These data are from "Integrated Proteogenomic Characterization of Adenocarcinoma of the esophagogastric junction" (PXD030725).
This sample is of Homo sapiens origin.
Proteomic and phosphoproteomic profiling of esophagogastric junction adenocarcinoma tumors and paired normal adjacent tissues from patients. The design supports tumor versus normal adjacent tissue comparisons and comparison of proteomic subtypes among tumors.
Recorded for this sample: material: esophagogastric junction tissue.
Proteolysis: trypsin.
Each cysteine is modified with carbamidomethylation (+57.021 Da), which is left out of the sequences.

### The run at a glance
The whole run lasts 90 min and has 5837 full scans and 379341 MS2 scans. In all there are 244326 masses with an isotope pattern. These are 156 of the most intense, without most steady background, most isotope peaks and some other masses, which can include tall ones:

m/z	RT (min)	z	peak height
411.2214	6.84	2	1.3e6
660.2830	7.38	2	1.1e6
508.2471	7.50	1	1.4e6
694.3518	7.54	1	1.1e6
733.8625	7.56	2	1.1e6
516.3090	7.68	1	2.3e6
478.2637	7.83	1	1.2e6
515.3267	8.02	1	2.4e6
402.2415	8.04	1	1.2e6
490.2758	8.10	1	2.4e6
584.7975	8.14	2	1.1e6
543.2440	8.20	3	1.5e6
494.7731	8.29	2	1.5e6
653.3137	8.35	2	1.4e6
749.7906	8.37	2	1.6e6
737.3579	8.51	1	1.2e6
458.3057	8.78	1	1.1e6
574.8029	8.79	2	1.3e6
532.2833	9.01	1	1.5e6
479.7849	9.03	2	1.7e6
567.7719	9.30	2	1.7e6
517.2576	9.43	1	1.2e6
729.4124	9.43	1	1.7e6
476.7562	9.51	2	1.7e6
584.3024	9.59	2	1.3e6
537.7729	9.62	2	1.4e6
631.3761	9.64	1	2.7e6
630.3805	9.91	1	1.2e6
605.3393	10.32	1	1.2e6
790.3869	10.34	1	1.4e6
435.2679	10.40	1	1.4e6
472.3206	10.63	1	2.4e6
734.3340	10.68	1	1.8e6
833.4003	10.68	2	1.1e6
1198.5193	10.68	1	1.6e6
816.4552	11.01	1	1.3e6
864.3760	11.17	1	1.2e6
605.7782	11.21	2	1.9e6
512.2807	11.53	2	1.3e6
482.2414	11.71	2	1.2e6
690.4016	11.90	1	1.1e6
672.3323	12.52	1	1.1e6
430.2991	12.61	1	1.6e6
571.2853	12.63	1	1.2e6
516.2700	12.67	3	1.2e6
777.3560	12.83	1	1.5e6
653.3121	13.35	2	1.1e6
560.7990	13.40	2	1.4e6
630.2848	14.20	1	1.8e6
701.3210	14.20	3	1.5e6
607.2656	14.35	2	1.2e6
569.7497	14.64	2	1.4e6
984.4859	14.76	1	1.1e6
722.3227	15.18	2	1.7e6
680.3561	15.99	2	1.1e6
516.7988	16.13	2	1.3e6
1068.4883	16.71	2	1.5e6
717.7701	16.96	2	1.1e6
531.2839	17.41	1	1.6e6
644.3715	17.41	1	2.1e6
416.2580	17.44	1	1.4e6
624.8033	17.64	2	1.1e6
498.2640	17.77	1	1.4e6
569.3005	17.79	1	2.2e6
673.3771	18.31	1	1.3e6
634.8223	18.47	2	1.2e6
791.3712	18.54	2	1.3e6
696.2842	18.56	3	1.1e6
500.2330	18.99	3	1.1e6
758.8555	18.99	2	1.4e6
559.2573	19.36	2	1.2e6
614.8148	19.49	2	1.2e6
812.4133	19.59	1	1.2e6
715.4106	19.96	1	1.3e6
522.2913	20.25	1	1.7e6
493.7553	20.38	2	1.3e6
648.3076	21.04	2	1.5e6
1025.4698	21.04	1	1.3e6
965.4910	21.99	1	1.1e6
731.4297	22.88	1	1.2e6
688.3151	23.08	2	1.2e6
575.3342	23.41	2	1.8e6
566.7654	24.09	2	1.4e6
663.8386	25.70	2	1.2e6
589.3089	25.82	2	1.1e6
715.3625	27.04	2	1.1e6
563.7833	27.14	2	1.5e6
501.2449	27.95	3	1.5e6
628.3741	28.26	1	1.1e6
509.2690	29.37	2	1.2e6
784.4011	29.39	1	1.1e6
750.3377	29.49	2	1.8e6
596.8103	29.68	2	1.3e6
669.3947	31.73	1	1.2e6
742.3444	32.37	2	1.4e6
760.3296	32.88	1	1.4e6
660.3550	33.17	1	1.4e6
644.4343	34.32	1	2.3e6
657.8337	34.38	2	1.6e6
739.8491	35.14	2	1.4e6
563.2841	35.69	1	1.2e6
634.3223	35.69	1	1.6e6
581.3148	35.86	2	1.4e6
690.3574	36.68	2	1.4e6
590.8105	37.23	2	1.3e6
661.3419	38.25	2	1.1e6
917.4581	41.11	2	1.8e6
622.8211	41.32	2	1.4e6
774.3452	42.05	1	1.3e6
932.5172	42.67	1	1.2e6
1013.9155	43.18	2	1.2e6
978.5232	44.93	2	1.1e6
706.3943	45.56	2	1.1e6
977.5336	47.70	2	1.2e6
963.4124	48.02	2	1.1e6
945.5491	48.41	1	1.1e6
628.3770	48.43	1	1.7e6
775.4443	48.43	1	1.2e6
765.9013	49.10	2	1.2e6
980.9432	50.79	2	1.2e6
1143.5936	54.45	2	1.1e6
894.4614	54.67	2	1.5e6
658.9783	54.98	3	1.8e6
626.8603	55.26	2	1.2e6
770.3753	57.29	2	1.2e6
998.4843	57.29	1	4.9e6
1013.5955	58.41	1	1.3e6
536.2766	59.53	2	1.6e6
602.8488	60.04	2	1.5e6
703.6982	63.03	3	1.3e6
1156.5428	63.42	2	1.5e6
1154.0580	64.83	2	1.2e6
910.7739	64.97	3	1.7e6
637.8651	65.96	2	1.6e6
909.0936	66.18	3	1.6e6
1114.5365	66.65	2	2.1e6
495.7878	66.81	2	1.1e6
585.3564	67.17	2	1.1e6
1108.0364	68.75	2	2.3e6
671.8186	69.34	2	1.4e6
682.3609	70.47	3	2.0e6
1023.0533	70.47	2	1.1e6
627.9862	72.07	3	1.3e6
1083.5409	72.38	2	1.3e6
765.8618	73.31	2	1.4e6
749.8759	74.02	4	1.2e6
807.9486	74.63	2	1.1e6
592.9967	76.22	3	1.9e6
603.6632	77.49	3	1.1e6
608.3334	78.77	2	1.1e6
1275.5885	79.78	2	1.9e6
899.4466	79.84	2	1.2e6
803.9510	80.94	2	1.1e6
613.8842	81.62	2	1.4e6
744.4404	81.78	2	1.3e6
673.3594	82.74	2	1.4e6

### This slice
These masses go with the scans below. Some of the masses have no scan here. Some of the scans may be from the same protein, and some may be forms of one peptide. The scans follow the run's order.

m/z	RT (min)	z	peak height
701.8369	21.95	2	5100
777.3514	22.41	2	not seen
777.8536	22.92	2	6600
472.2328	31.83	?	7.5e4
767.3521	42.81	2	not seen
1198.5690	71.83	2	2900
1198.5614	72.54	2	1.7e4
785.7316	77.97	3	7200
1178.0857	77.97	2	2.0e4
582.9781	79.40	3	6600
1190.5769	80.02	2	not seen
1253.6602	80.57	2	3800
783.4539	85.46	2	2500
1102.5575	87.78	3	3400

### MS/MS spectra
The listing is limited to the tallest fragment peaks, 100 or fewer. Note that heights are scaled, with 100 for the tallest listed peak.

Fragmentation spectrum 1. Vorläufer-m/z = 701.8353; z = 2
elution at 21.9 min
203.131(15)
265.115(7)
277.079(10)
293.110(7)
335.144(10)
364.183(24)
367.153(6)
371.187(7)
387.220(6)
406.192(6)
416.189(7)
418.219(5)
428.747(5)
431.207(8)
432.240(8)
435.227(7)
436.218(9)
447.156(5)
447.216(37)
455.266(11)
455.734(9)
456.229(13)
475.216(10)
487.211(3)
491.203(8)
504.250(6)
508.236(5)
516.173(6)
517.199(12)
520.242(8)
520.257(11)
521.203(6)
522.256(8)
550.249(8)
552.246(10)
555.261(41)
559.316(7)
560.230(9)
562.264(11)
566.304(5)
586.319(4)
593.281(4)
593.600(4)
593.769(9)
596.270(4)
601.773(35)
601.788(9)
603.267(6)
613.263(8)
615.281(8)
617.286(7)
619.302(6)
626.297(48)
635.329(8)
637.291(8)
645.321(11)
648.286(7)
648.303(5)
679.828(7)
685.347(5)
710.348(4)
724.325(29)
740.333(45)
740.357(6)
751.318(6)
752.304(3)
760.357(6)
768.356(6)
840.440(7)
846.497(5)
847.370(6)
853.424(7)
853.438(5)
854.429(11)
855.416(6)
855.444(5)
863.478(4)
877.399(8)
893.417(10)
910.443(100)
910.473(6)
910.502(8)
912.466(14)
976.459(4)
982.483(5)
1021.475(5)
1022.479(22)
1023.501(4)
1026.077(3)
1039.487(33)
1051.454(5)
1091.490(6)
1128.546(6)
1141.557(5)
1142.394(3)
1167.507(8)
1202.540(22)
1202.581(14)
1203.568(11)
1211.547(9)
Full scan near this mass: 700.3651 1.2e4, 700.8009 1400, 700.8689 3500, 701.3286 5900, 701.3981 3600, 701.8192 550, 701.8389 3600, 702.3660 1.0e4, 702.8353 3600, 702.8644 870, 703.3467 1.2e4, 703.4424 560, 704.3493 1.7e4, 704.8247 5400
Putative peptide: SLYEGLNAENHR
Match confidence: 99%
Ion assignments: 910.443: y8; 626.297: y5; 740.333: y6; 555.261: y4; 447.216: y8-NH3 2+; 1039.487: y9; 364.183: b3; 1022.479: y9-NH3; 1202.540: y10; 645.321: b6-H2O; 475.216: b4-H2O; 893.417: y8-NH3; 601.788: y10 2+; 455.734: y8 2+; 1211.547: b11-NH3; 522.256: a5; 550.249: b5; 520.242: y9 2+; 265.115: int(YE-CO); 853.424: y7; 293.110: int(YE); 760.357: b7-NH3; 1091.490: b10; 1021.475: y9-H2O; 418.219: y7-H2O 2+

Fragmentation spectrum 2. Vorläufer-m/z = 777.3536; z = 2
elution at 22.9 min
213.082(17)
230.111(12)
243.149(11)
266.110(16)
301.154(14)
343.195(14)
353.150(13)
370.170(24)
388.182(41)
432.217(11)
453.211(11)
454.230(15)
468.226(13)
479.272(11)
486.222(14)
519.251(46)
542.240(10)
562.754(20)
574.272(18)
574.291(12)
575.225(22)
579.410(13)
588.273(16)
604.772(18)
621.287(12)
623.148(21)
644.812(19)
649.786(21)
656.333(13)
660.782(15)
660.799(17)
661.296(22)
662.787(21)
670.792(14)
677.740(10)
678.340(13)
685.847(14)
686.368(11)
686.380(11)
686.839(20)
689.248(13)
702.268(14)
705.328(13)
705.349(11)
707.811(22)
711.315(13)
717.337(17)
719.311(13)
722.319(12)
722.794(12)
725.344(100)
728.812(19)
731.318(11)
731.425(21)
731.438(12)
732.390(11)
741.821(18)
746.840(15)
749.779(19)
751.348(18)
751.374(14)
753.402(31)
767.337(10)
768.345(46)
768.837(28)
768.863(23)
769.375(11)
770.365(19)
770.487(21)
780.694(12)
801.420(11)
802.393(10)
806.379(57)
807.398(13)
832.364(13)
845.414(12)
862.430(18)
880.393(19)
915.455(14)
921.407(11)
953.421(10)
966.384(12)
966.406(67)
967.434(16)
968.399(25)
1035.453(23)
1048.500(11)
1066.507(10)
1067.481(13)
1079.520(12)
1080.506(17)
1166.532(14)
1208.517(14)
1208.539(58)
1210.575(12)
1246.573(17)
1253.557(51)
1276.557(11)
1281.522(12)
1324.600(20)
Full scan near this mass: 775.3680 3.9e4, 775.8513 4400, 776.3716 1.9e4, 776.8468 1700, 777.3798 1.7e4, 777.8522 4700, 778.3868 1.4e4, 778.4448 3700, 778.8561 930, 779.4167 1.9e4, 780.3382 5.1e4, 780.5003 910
Putative peptide: TQASTVCTWSQER
Match confidence: 99%
Ion assignments: 966.406: y7; 806.379: y6; 1253.557: y10; 519.251: y4; 768.345: p-H2O 2+; 388.182: b4; 768.837: p-NH3 2+; 370.170: b4-H2O; 1035.453: b9; 1324.600: y11; 301.154: b3; 1166.532: y9; 705.328: y5; 230.111: b2; 432.217: y3

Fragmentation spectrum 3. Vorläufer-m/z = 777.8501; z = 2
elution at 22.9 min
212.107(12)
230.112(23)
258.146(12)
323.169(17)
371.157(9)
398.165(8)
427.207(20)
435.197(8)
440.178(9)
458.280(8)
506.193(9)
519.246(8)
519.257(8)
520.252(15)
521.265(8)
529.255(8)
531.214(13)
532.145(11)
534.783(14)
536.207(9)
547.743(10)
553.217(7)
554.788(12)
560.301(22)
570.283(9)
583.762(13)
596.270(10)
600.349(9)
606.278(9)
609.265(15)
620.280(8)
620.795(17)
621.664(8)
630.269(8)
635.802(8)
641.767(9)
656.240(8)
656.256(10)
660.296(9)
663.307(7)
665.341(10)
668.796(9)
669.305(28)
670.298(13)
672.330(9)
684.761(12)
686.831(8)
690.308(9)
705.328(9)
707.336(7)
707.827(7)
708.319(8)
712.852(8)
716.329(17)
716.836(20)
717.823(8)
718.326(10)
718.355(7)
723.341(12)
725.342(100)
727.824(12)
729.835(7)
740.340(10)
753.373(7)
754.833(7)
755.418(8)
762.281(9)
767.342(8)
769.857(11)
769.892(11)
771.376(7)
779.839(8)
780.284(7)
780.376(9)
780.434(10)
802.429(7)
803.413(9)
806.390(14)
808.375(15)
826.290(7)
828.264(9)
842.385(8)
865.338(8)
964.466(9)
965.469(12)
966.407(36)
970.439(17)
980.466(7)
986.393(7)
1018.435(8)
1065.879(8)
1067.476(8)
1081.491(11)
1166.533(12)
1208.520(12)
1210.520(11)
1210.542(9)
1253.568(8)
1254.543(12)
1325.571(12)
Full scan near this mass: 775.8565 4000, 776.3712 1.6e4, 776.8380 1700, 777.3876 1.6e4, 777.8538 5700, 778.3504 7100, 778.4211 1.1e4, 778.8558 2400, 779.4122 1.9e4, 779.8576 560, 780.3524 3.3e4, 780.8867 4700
Putative peptide: TQASTVCTWSQER with an M+1 precursor
Match confidence: 98%
Ion assignments: 966.407: y7; 230.112: b2; 806.390: y6; 583.762: y9 2+; 212.107: b2-H2O; 1166.533: y9; 718.326: y12-NH3 2+; 705.328: y5; 371.157: b4-NH3; 570.283: b6-H2O; 519.257: y4; 1253.568: y10; 1018.435: b9-NH3; 717.823: y12-H2O 2+

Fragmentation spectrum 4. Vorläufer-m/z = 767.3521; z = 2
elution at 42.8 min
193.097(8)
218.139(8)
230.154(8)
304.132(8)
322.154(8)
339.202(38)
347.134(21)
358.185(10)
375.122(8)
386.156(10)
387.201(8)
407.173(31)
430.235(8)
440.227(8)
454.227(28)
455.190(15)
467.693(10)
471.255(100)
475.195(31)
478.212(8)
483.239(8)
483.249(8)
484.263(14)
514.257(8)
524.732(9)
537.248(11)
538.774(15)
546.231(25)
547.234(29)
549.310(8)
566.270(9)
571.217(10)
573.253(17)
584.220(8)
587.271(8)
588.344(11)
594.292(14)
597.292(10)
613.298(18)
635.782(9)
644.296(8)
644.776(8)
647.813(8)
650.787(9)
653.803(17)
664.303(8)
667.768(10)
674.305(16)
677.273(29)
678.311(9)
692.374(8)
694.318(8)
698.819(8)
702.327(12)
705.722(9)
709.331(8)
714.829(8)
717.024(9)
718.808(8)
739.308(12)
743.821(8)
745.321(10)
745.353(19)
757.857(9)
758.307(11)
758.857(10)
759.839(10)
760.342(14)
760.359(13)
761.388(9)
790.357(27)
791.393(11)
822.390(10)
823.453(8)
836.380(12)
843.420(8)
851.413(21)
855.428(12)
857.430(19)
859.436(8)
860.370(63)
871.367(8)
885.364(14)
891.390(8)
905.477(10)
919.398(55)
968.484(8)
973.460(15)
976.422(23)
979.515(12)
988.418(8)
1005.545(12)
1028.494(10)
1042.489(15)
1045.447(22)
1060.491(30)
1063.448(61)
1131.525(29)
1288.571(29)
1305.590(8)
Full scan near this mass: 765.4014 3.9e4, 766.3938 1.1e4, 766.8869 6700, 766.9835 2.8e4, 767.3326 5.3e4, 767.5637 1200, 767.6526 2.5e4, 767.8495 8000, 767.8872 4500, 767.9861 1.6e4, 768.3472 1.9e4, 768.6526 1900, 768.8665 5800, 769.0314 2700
Putative peptide: M[Oxidation]QAQAMLEGSPQLN
Match confidence: 99%
Ion assignments: 471.255: y4; 1063.448: b10; 919.398: b8; 339.202: int(PQL); 475.195: b4; 677.273: b6; 1288.571: b12; 454.227: y4-NH3; 790.357: b7; 546.231: b5; 976.422: b9; 1045.447: b10-H2O; 347.134: b3; 857.430: y8; 1042.489: y10-NH3; 597.292: y6-H2O

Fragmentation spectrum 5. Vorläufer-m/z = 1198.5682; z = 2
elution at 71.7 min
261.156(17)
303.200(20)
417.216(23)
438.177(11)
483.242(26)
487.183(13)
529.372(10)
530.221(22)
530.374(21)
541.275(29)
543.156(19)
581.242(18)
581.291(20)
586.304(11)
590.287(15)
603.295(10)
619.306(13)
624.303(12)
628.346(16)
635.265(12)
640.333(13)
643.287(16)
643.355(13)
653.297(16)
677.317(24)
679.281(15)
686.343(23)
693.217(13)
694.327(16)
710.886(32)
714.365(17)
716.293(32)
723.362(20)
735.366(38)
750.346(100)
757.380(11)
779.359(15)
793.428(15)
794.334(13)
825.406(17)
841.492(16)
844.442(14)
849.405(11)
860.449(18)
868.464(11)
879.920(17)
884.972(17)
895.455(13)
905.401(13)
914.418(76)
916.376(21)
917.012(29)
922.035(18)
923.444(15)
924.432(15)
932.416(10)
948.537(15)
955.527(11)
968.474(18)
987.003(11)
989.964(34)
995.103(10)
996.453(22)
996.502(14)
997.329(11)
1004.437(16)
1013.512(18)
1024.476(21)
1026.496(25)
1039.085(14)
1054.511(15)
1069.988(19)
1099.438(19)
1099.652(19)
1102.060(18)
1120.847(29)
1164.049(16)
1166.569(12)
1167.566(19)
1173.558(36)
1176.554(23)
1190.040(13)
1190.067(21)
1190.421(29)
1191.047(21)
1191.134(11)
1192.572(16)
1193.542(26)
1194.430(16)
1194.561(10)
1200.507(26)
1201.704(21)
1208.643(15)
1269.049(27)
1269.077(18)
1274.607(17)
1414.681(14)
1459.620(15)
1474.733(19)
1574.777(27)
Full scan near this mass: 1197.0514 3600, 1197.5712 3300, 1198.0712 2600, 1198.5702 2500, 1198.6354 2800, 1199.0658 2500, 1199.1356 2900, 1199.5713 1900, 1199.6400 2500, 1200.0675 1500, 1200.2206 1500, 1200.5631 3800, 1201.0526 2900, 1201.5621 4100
Putative peptide: FISGSMAGATAQTFIYPMEVM[Oxidation]K
Match confidence: 55%
Close rivals: FISGSMAGATAQTFIYPM[Oxidation]EVMK - 30%
The peaks do not settle the modification site.
Ion assignments under the best match: 750.346: y6; 1173.558: y9; 1574.777: y13; 1026.496: y8; 996.453: y18 2+; 1190.067: p-NH3 2+; 261.156: b2; 1274.607: y10; 694.327: b7; 653.297: y5; 923.444: b10; 779.359: y13-NH3 2+; 905.401: b10-H2O; 1166.569: p-CH4SO 2+

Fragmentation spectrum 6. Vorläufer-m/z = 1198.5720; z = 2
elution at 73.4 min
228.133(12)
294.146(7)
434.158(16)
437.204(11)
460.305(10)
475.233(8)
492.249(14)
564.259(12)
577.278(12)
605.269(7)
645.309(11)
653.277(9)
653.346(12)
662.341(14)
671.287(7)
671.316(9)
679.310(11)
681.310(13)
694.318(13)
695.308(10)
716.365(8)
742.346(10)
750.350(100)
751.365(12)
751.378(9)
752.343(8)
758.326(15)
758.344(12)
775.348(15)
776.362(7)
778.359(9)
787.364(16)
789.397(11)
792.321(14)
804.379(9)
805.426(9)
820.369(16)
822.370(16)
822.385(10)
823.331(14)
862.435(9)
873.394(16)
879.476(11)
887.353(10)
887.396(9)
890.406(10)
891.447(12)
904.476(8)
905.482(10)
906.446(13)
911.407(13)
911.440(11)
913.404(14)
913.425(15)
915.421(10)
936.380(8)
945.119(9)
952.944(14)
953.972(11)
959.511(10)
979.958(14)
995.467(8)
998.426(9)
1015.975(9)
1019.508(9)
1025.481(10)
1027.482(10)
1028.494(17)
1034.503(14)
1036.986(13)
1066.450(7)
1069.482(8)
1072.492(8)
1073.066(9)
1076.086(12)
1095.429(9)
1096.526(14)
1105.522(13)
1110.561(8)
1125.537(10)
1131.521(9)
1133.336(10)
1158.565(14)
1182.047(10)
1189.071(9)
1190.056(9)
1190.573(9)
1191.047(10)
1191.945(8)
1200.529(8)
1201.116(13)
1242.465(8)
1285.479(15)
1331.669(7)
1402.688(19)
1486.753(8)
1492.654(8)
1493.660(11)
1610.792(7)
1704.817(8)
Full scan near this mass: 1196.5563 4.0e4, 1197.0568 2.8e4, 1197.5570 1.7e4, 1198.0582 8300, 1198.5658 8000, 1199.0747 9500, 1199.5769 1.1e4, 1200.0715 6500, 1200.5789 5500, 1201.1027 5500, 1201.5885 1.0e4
Putative peptide: FISGSMAGATAQTFIYPMEVM[Oxidation]K
Match confidence: 80%
Close rivals: FISGSMAGATAQTFIYPM[Oxidation]EVMK - 5%
The peaks do not settle the modification site.
Ion assignments under the best match: 750.350: y6; 1402.688: y11; 913.425: y7; 952.944: y17 2+; 492.249: b5; 694.318: b7; 822.385: b9; 1015.975: y19-H2O 2+; 804.379: b9-H2O; 1190.056: p-NH3 2+; 605.269: b6-H2O; 294.146: y2

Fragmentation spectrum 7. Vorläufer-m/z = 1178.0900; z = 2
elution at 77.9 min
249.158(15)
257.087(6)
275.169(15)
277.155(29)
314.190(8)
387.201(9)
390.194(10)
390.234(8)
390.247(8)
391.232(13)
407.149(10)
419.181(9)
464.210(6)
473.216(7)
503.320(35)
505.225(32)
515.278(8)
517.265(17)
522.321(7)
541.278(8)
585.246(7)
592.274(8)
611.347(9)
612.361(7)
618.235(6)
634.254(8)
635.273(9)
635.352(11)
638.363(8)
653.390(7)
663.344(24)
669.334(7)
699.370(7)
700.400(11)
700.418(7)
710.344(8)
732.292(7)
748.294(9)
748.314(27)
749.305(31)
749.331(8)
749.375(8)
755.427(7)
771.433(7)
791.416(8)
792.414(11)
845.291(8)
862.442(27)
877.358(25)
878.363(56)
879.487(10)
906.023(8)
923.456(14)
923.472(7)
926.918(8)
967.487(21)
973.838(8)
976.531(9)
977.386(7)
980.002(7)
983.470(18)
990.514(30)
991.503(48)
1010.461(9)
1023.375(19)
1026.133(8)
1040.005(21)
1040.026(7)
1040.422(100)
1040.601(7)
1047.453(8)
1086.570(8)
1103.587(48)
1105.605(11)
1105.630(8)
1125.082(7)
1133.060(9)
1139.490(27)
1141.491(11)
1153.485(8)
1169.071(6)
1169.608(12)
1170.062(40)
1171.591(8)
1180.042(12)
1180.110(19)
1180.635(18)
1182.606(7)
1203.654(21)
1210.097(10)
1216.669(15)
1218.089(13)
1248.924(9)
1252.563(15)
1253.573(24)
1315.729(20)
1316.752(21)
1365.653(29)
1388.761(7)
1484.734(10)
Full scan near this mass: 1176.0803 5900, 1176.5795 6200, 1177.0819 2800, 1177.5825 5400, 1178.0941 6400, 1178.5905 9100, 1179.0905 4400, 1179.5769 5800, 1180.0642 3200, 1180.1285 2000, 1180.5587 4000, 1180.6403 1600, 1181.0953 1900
Putative peptide: YLLLCQAQLLVYENEDDQK
Match confidence: 99%
Ion assignments: 1040.422: y8; 1103.587: b9; 503.320: b4; 505.225: y4; 990.514: b8; 1365.653: y11; 277.155: b2; 748.314: y6; 1139.490: y9; 862.442: b7; 877.358: y7; 663.344: b5; 1040.005: y17 2+; 1315.729: b11; 1023.375: y8-NH3; 983.470: y16 2+; 1216.669: b10; 1252.563: y10; 249.158: a2; 275.169: y2; 635.352: a5; 390.194: y3; 390.234: b3; 926.918: y15 2+; 1086.570: b9-NH3; 791.416: b6; 473.216: int(LCQA); 1169.071: p-H2O 2+

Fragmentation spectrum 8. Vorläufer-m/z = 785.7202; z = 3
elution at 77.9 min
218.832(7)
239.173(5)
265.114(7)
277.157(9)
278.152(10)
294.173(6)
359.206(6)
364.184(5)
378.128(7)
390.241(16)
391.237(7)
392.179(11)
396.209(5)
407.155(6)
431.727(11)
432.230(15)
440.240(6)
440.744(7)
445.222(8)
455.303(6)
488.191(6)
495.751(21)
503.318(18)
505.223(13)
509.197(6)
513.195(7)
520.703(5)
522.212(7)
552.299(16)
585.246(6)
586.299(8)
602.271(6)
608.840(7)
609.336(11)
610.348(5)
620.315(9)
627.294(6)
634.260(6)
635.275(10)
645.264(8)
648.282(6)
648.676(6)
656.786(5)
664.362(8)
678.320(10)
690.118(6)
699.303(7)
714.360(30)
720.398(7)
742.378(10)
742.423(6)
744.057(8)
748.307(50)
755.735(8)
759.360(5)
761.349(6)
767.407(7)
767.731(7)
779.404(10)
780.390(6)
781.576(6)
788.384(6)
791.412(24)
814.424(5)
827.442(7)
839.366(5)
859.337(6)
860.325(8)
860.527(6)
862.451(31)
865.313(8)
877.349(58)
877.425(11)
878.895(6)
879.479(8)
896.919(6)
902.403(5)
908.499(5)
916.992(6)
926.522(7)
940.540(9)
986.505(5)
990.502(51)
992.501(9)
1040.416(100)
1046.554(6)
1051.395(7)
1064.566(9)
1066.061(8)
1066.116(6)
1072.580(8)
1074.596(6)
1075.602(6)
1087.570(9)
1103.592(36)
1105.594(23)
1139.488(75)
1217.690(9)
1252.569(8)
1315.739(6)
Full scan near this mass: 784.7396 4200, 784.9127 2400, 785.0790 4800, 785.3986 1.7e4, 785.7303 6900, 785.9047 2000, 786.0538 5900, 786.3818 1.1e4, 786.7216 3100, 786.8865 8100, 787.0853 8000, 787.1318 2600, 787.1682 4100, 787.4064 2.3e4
The same neutral mass as scan 7, in a different charge state and at about the same time. The peaks in common include scan 7's b9, b11, y4, y6, y7, y8, y9 and y10.
Putative peptide: YLLLCQAQLLVYENEDDQK
Match confidence: 99%
Ion assignments: 1040.416: y8; 1139.488: y9; 877.349: y7; 990.502: b8; 748.307: y6; 1103.592: b9; 862.451: b7; 791.412: b6; 503.318: b4; 390.241: b3; 505.223: y4; 392.179: int(VYE); 277.157: b2; 860.325: y7-NH3; 1252.569: y10; 407.155: int(YEN); 1315.739: b11; 634.260: y5; 488.191: y4-NH3; 859.337: y7-H2O; 520.703: y8 2+

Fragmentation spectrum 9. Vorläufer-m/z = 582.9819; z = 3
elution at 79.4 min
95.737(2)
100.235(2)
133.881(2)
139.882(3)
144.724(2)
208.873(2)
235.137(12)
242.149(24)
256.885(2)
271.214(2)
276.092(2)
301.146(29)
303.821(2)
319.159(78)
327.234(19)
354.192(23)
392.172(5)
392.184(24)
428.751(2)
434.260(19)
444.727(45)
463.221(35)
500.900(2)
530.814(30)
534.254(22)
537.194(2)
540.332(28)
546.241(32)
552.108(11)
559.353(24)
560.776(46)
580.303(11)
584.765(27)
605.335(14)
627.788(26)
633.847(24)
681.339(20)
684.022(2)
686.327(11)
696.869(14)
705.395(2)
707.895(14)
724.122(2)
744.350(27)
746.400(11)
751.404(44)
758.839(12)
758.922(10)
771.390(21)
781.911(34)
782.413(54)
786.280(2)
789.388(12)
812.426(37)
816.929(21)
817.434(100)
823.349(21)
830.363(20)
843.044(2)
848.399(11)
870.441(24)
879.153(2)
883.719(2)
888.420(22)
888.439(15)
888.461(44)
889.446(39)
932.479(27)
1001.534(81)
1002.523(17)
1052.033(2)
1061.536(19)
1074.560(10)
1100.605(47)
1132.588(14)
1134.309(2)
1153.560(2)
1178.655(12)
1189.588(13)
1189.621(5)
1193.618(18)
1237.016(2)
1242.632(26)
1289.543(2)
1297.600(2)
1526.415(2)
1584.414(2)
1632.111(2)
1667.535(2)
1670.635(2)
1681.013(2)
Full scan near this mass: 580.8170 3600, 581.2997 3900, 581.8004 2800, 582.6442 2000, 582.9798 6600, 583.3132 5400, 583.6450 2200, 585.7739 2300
Putative peptide: LAGLEYVLHFTALN[Deamidated]GK
Match confidence: 60%
Ion assignments: 817.434: y15 2+; 1001.534: y9; 319.159: y3; 782.413: y14 2+ iso1; 1100.605: y10; 444.727: y8 2+; 751.404: y7; 888.461: y8; 781.911: y14 2+; 242.149: b3; 870.441: y8-H2O; 696.869: y12 2+; 746.400: b7

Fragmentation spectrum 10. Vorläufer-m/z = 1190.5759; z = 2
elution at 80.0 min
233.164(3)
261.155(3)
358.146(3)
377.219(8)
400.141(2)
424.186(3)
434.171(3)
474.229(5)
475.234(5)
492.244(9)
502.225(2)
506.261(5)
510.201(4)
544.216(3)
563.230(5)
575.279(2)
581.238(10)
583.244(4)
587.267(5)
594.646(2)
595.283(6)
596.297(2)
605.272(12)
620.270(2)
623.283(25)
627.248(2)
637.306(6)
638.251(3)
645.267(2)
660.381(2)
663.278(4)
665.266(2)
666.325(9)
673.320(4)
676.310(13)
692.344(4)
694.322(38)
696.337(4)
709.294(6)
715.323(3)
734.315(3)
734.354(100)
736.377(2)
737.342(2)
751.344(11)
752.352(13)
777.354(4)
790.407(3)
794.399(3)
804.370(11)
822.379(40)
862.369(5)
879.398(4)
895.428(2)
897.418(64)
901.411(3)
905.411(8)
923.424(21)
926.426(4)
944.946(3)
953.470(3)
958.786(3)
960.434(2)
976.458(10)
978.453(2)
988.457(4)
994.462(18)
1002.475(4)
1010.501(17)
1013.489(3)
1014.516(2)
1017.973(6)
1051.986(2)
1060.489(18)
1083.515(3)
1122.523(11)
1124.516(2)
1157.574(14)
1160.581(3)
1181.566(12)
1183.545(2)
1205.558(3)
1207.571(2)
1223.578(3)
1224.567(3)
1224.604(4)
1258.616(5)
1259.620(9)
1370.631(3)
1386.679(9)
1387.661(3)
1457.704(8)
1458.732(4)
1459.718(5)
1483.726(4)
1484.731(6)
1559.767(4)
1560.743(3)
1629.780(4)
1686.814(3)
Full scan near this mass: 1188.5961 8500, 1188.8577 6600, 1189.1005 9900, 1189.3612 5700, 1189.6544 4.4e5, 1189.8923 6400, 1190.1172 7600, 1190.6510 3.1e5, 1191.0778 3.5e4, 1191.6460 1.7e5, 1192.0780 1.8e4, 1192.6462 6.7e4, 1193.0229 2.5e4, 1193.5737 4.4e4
Putative peptide: FISGSMAGATAQTFIYPMEVMK
Match confidence: 99%
Ion assignments: 734.354: y6; 897.418: y7; 822.379: b9; 694.322: b7; 623.283: b6; 923.424: b10; 994.462: b11; 1060.489: y20 2+; 1010.501: y8; 1157.574: y9; 676.310: b7-H2O; 1181.566: p-H2O 2+; 605.272: b6-H2O; 751.344: b8; 804.370: b9-H2O; 1122.523: b12; 976.458: b11-H2O; 1386.679: y11; 492.244: b5; 666.325: a7; 1457.704: y12; 905.411: b10-H2O; 377.219: y3; 637.306: y5; 1484.731: b15 iso1; 506.261: y4; 1258.616: y10; 474.229: b5-H2O; 1483.726: b15; 879.398: y7-H2O; 988.457: y18 2+; 1629.780: y14; 1686.814: y15; 233.164: a2; 1370.631: b14; 1223.578: b13; 1205.558: b13-H2O; 944.946: y17 2+; 895.428: a10; 1051.986: y20-NH3 2+; 620.270: y5-NH3

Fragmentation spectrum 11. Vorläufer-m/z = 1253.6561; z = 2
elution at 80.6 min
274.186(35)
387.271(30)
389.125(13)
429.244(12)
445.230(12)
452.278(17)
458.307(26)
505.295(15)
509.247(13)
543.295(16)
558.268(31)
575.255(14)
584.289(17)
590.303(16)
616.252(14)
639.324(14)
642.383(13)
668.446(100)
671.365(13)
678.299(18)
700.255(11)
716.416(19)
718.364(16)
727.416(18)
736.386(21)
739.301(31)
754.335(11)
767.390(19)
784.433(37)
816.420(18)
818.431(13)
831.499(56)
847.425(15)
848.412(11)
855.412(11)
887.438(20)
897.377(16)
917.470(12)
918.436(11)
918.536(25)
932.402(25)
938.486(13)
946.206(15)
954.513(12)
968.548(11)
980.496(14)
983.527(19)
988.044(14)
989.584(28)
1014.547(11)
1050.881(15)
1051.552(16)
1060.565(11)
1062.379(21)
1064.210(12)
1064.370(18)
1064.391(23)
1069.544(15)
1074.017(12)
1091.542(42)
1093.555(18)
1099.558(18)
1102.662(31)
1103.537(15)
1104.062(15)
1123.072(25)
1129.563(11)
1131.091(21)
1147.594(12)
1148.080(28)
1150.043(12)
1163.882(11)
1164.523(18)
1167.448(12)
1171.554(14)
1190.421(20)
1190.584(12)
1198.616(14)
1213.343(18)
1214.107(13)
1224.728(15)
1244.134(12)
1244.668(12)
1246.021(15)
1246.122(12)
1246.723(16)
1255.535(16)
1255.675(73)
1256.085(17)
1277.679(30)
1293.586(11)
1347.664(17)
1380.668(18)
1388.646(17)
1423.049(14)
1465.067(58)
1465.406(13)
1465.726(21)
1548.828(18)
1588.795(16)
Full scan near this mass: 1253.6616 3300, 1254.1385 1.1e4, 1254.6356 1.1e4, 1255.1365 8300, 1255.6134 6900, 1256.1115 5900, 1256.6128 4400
Putative peptide: VLLGCGALSSTCGQLASYPLALVR
Match confidence: 99%
Ion assignments: 668.446: y6; 831.499: y7; 784.433: b8; 274.186: y2; 1102.662: y10; 387.271: y3; 989.584: y9; 458.307: y4; 918.536: y8; 1548.828: y14; 543.295: b5; 1588.795: b16; 671.365: b7; 818.431: y15 2+; 1147.594: y22 2+; 1244.668: p-H2O 2+

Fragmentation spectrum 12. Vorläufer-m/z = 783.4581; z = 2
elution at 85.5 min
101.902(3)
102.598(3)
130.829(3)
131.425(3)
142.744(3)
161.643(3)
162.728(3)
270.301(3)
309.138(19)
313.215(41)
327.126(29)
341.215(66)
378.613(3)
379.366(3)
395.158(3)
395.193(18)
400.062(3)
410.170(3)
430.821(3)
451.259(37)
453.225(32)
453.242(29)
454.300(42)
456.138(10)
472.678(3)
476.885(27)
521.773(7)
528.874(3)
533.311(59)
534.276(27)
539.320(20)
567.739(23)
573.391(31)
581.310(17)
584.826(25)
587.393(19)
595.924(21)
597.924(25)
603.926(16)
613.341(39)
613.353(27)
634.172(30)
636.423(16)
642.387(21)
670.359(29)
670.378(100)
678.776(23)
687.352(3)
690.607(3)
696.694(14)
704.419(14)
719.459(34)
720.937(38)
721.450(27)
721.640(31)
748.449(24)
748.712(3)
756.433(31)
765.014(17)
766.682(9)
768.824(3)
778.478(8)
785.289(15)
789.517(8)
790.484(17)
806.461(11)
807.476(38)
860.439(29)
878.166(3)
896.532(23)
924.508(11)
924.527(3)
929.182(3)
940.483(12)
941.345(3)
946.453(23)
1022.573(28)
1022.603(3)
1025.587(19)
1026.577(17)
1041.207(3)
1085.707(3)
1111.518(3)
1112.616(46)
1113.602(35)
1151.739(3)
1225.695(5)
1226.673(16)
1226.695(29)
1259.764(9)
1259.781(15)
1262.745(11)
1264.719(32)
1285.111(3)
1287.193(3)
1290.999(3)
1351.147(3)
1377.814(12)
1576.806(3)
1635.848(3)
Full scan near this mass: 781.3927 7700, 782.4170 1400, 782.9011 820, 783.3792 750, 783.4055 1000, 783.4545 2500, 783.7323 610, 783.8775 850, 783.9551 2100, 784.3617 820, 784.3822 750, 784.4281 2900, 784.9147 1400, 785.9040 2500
Putative peptide: AGVLLSEILHLLCK
Match confidence: 98%
Ion assignments: 670.378: b7; 341.215: b4; 533.311: y4; 1112.616: y9; 454.300: b5; 613.353: y10 2+; 896.532: b9; 1025.587: y8; 1259.764: b12; 1225.695: y10

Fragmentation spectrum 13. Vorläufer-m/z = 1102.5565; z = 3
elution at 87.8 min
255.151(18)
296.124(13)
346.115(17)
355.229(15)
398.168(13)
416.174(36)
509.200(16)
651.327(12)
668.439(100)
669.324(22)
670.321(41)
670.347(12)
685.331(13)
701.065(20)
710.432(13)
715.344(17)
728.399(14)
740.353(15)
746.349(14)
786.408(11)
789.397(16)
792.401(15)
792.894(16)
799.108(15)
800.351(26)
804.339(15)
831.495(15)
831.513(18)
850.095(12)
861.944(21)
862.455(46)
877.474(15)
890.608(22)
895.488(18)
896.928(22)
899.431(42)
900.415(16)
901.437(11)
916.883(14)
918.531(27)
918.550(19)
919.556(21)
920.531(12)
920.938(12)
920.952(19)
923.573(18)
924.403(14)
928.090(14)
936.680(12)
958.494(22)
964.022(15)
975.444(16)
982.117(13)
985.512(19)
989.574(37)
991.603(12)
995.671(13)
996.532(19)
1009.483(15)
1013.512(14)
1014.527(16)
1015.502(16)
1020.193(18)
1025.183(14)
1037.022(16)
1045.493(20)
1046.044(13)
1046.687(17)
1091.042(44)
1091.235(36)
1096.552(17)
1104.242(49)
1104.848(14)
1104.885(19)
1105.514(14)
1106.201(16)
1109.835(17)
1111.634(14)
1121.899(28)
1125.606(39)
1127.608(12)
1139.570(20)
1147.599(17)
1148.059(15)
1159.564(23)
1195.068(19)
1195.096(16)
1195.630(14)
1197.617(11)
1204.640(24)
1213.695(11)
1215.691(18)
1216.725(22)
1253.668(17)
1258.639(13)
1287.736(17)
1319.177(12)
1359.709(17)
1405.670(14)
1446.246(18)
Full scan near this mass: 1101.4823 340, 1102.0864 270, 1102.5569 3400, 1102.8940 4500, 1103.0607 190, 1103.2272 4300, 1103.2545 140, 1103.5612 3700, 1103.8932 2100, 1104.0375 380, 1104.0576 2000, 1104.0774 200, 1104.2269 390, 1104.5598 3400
Relative to scan 11, the neutral mass is about 799.35 Da heavier. Shared peaks include that scan's y6, y7, y8, y9 and y22 2+.
Putative peptide: DSVNPGVMVLLGCGALSSTCGQLASYPLALVR
Match confidence: 90%
Ion assignments: 668.439: y6; 1091.042: y21 2+; 899.431: b9; 1125.606: b11; 989.574: y9; 416.174: b4; 918.531: y8; 800.351: b8; 669.324: b7; 861.944: y16 2+; 831.513: y7; 1147.599: y22 2+; 1253.668: y24 2+; 346.115: int(CGQ); 1359.709: y26-H2O 2+; 1096.552: p-H2O 3+; 1287.736: y12; 1195.630: y23-NH3 2+; 398.168: b4-H2O; 1319.177: y25 2+; 1213.695: y11-NH3

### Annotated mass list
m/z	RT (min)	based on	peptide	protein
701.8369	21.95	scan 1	SLYEGLNAENHR	ITGAE
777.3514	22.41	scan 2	TQASTVCTWSQER	ITGAE
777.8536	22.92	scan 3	TQASTVCTWSQER with an M+1 precursor	ITGAE
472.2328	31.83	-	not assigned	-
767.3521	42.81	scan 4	M[Oxidation]QAQAMLEGSPQLN	SLC25A24
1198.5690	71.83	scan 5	FISGSMAGATAQTFIYPMEVM[Oxidation]K (site uncertain)	SLC25A24
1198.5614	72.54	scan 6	FISGSMAGATAQTFIYPMEVM[Oxidation]K (site uncertain)	SLC25A24
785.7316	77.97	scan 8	YLLLCQAQLLVYENEDDQK	PLEKHO2
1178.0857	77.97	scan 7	YLLLCQAQLLVYENEDDQK	PLEKHO2
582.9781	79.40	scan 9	LAGLEYVLHFTALN[Deamidated]GK (uncertain)	RPF2, if the peptide is right
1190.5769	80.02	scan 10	FISGSMAGATAQTFIYPMEVMK	SLC25A24
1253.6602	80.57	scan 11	VLLGCGALSSTCGQLASYPLALVR	SLC25A24
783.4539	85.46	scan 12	AGVLLSEILHLLCK	EIF4G3
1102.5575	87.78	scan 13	DSVNPGVMVLLGCGALSSTCGQLASYPLALVR	SLC25A24

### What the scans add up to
- Scans 1, 2 and 3: 2 peptides of Integrin alpha-E (ITGAE, P38570). These scans cover residues 1027-1039 and 1098-1109 of its 1179 residues.
- Scans 4, 5, 6, 10, 11 and 13: 4 peptides of Mitochondrial adenyl nucleotide antiporter SLC25A24 (SLC25A24, Q6NUK1). These scans cover residues 292-313, 379-410 and 413-426 of its 477 residues.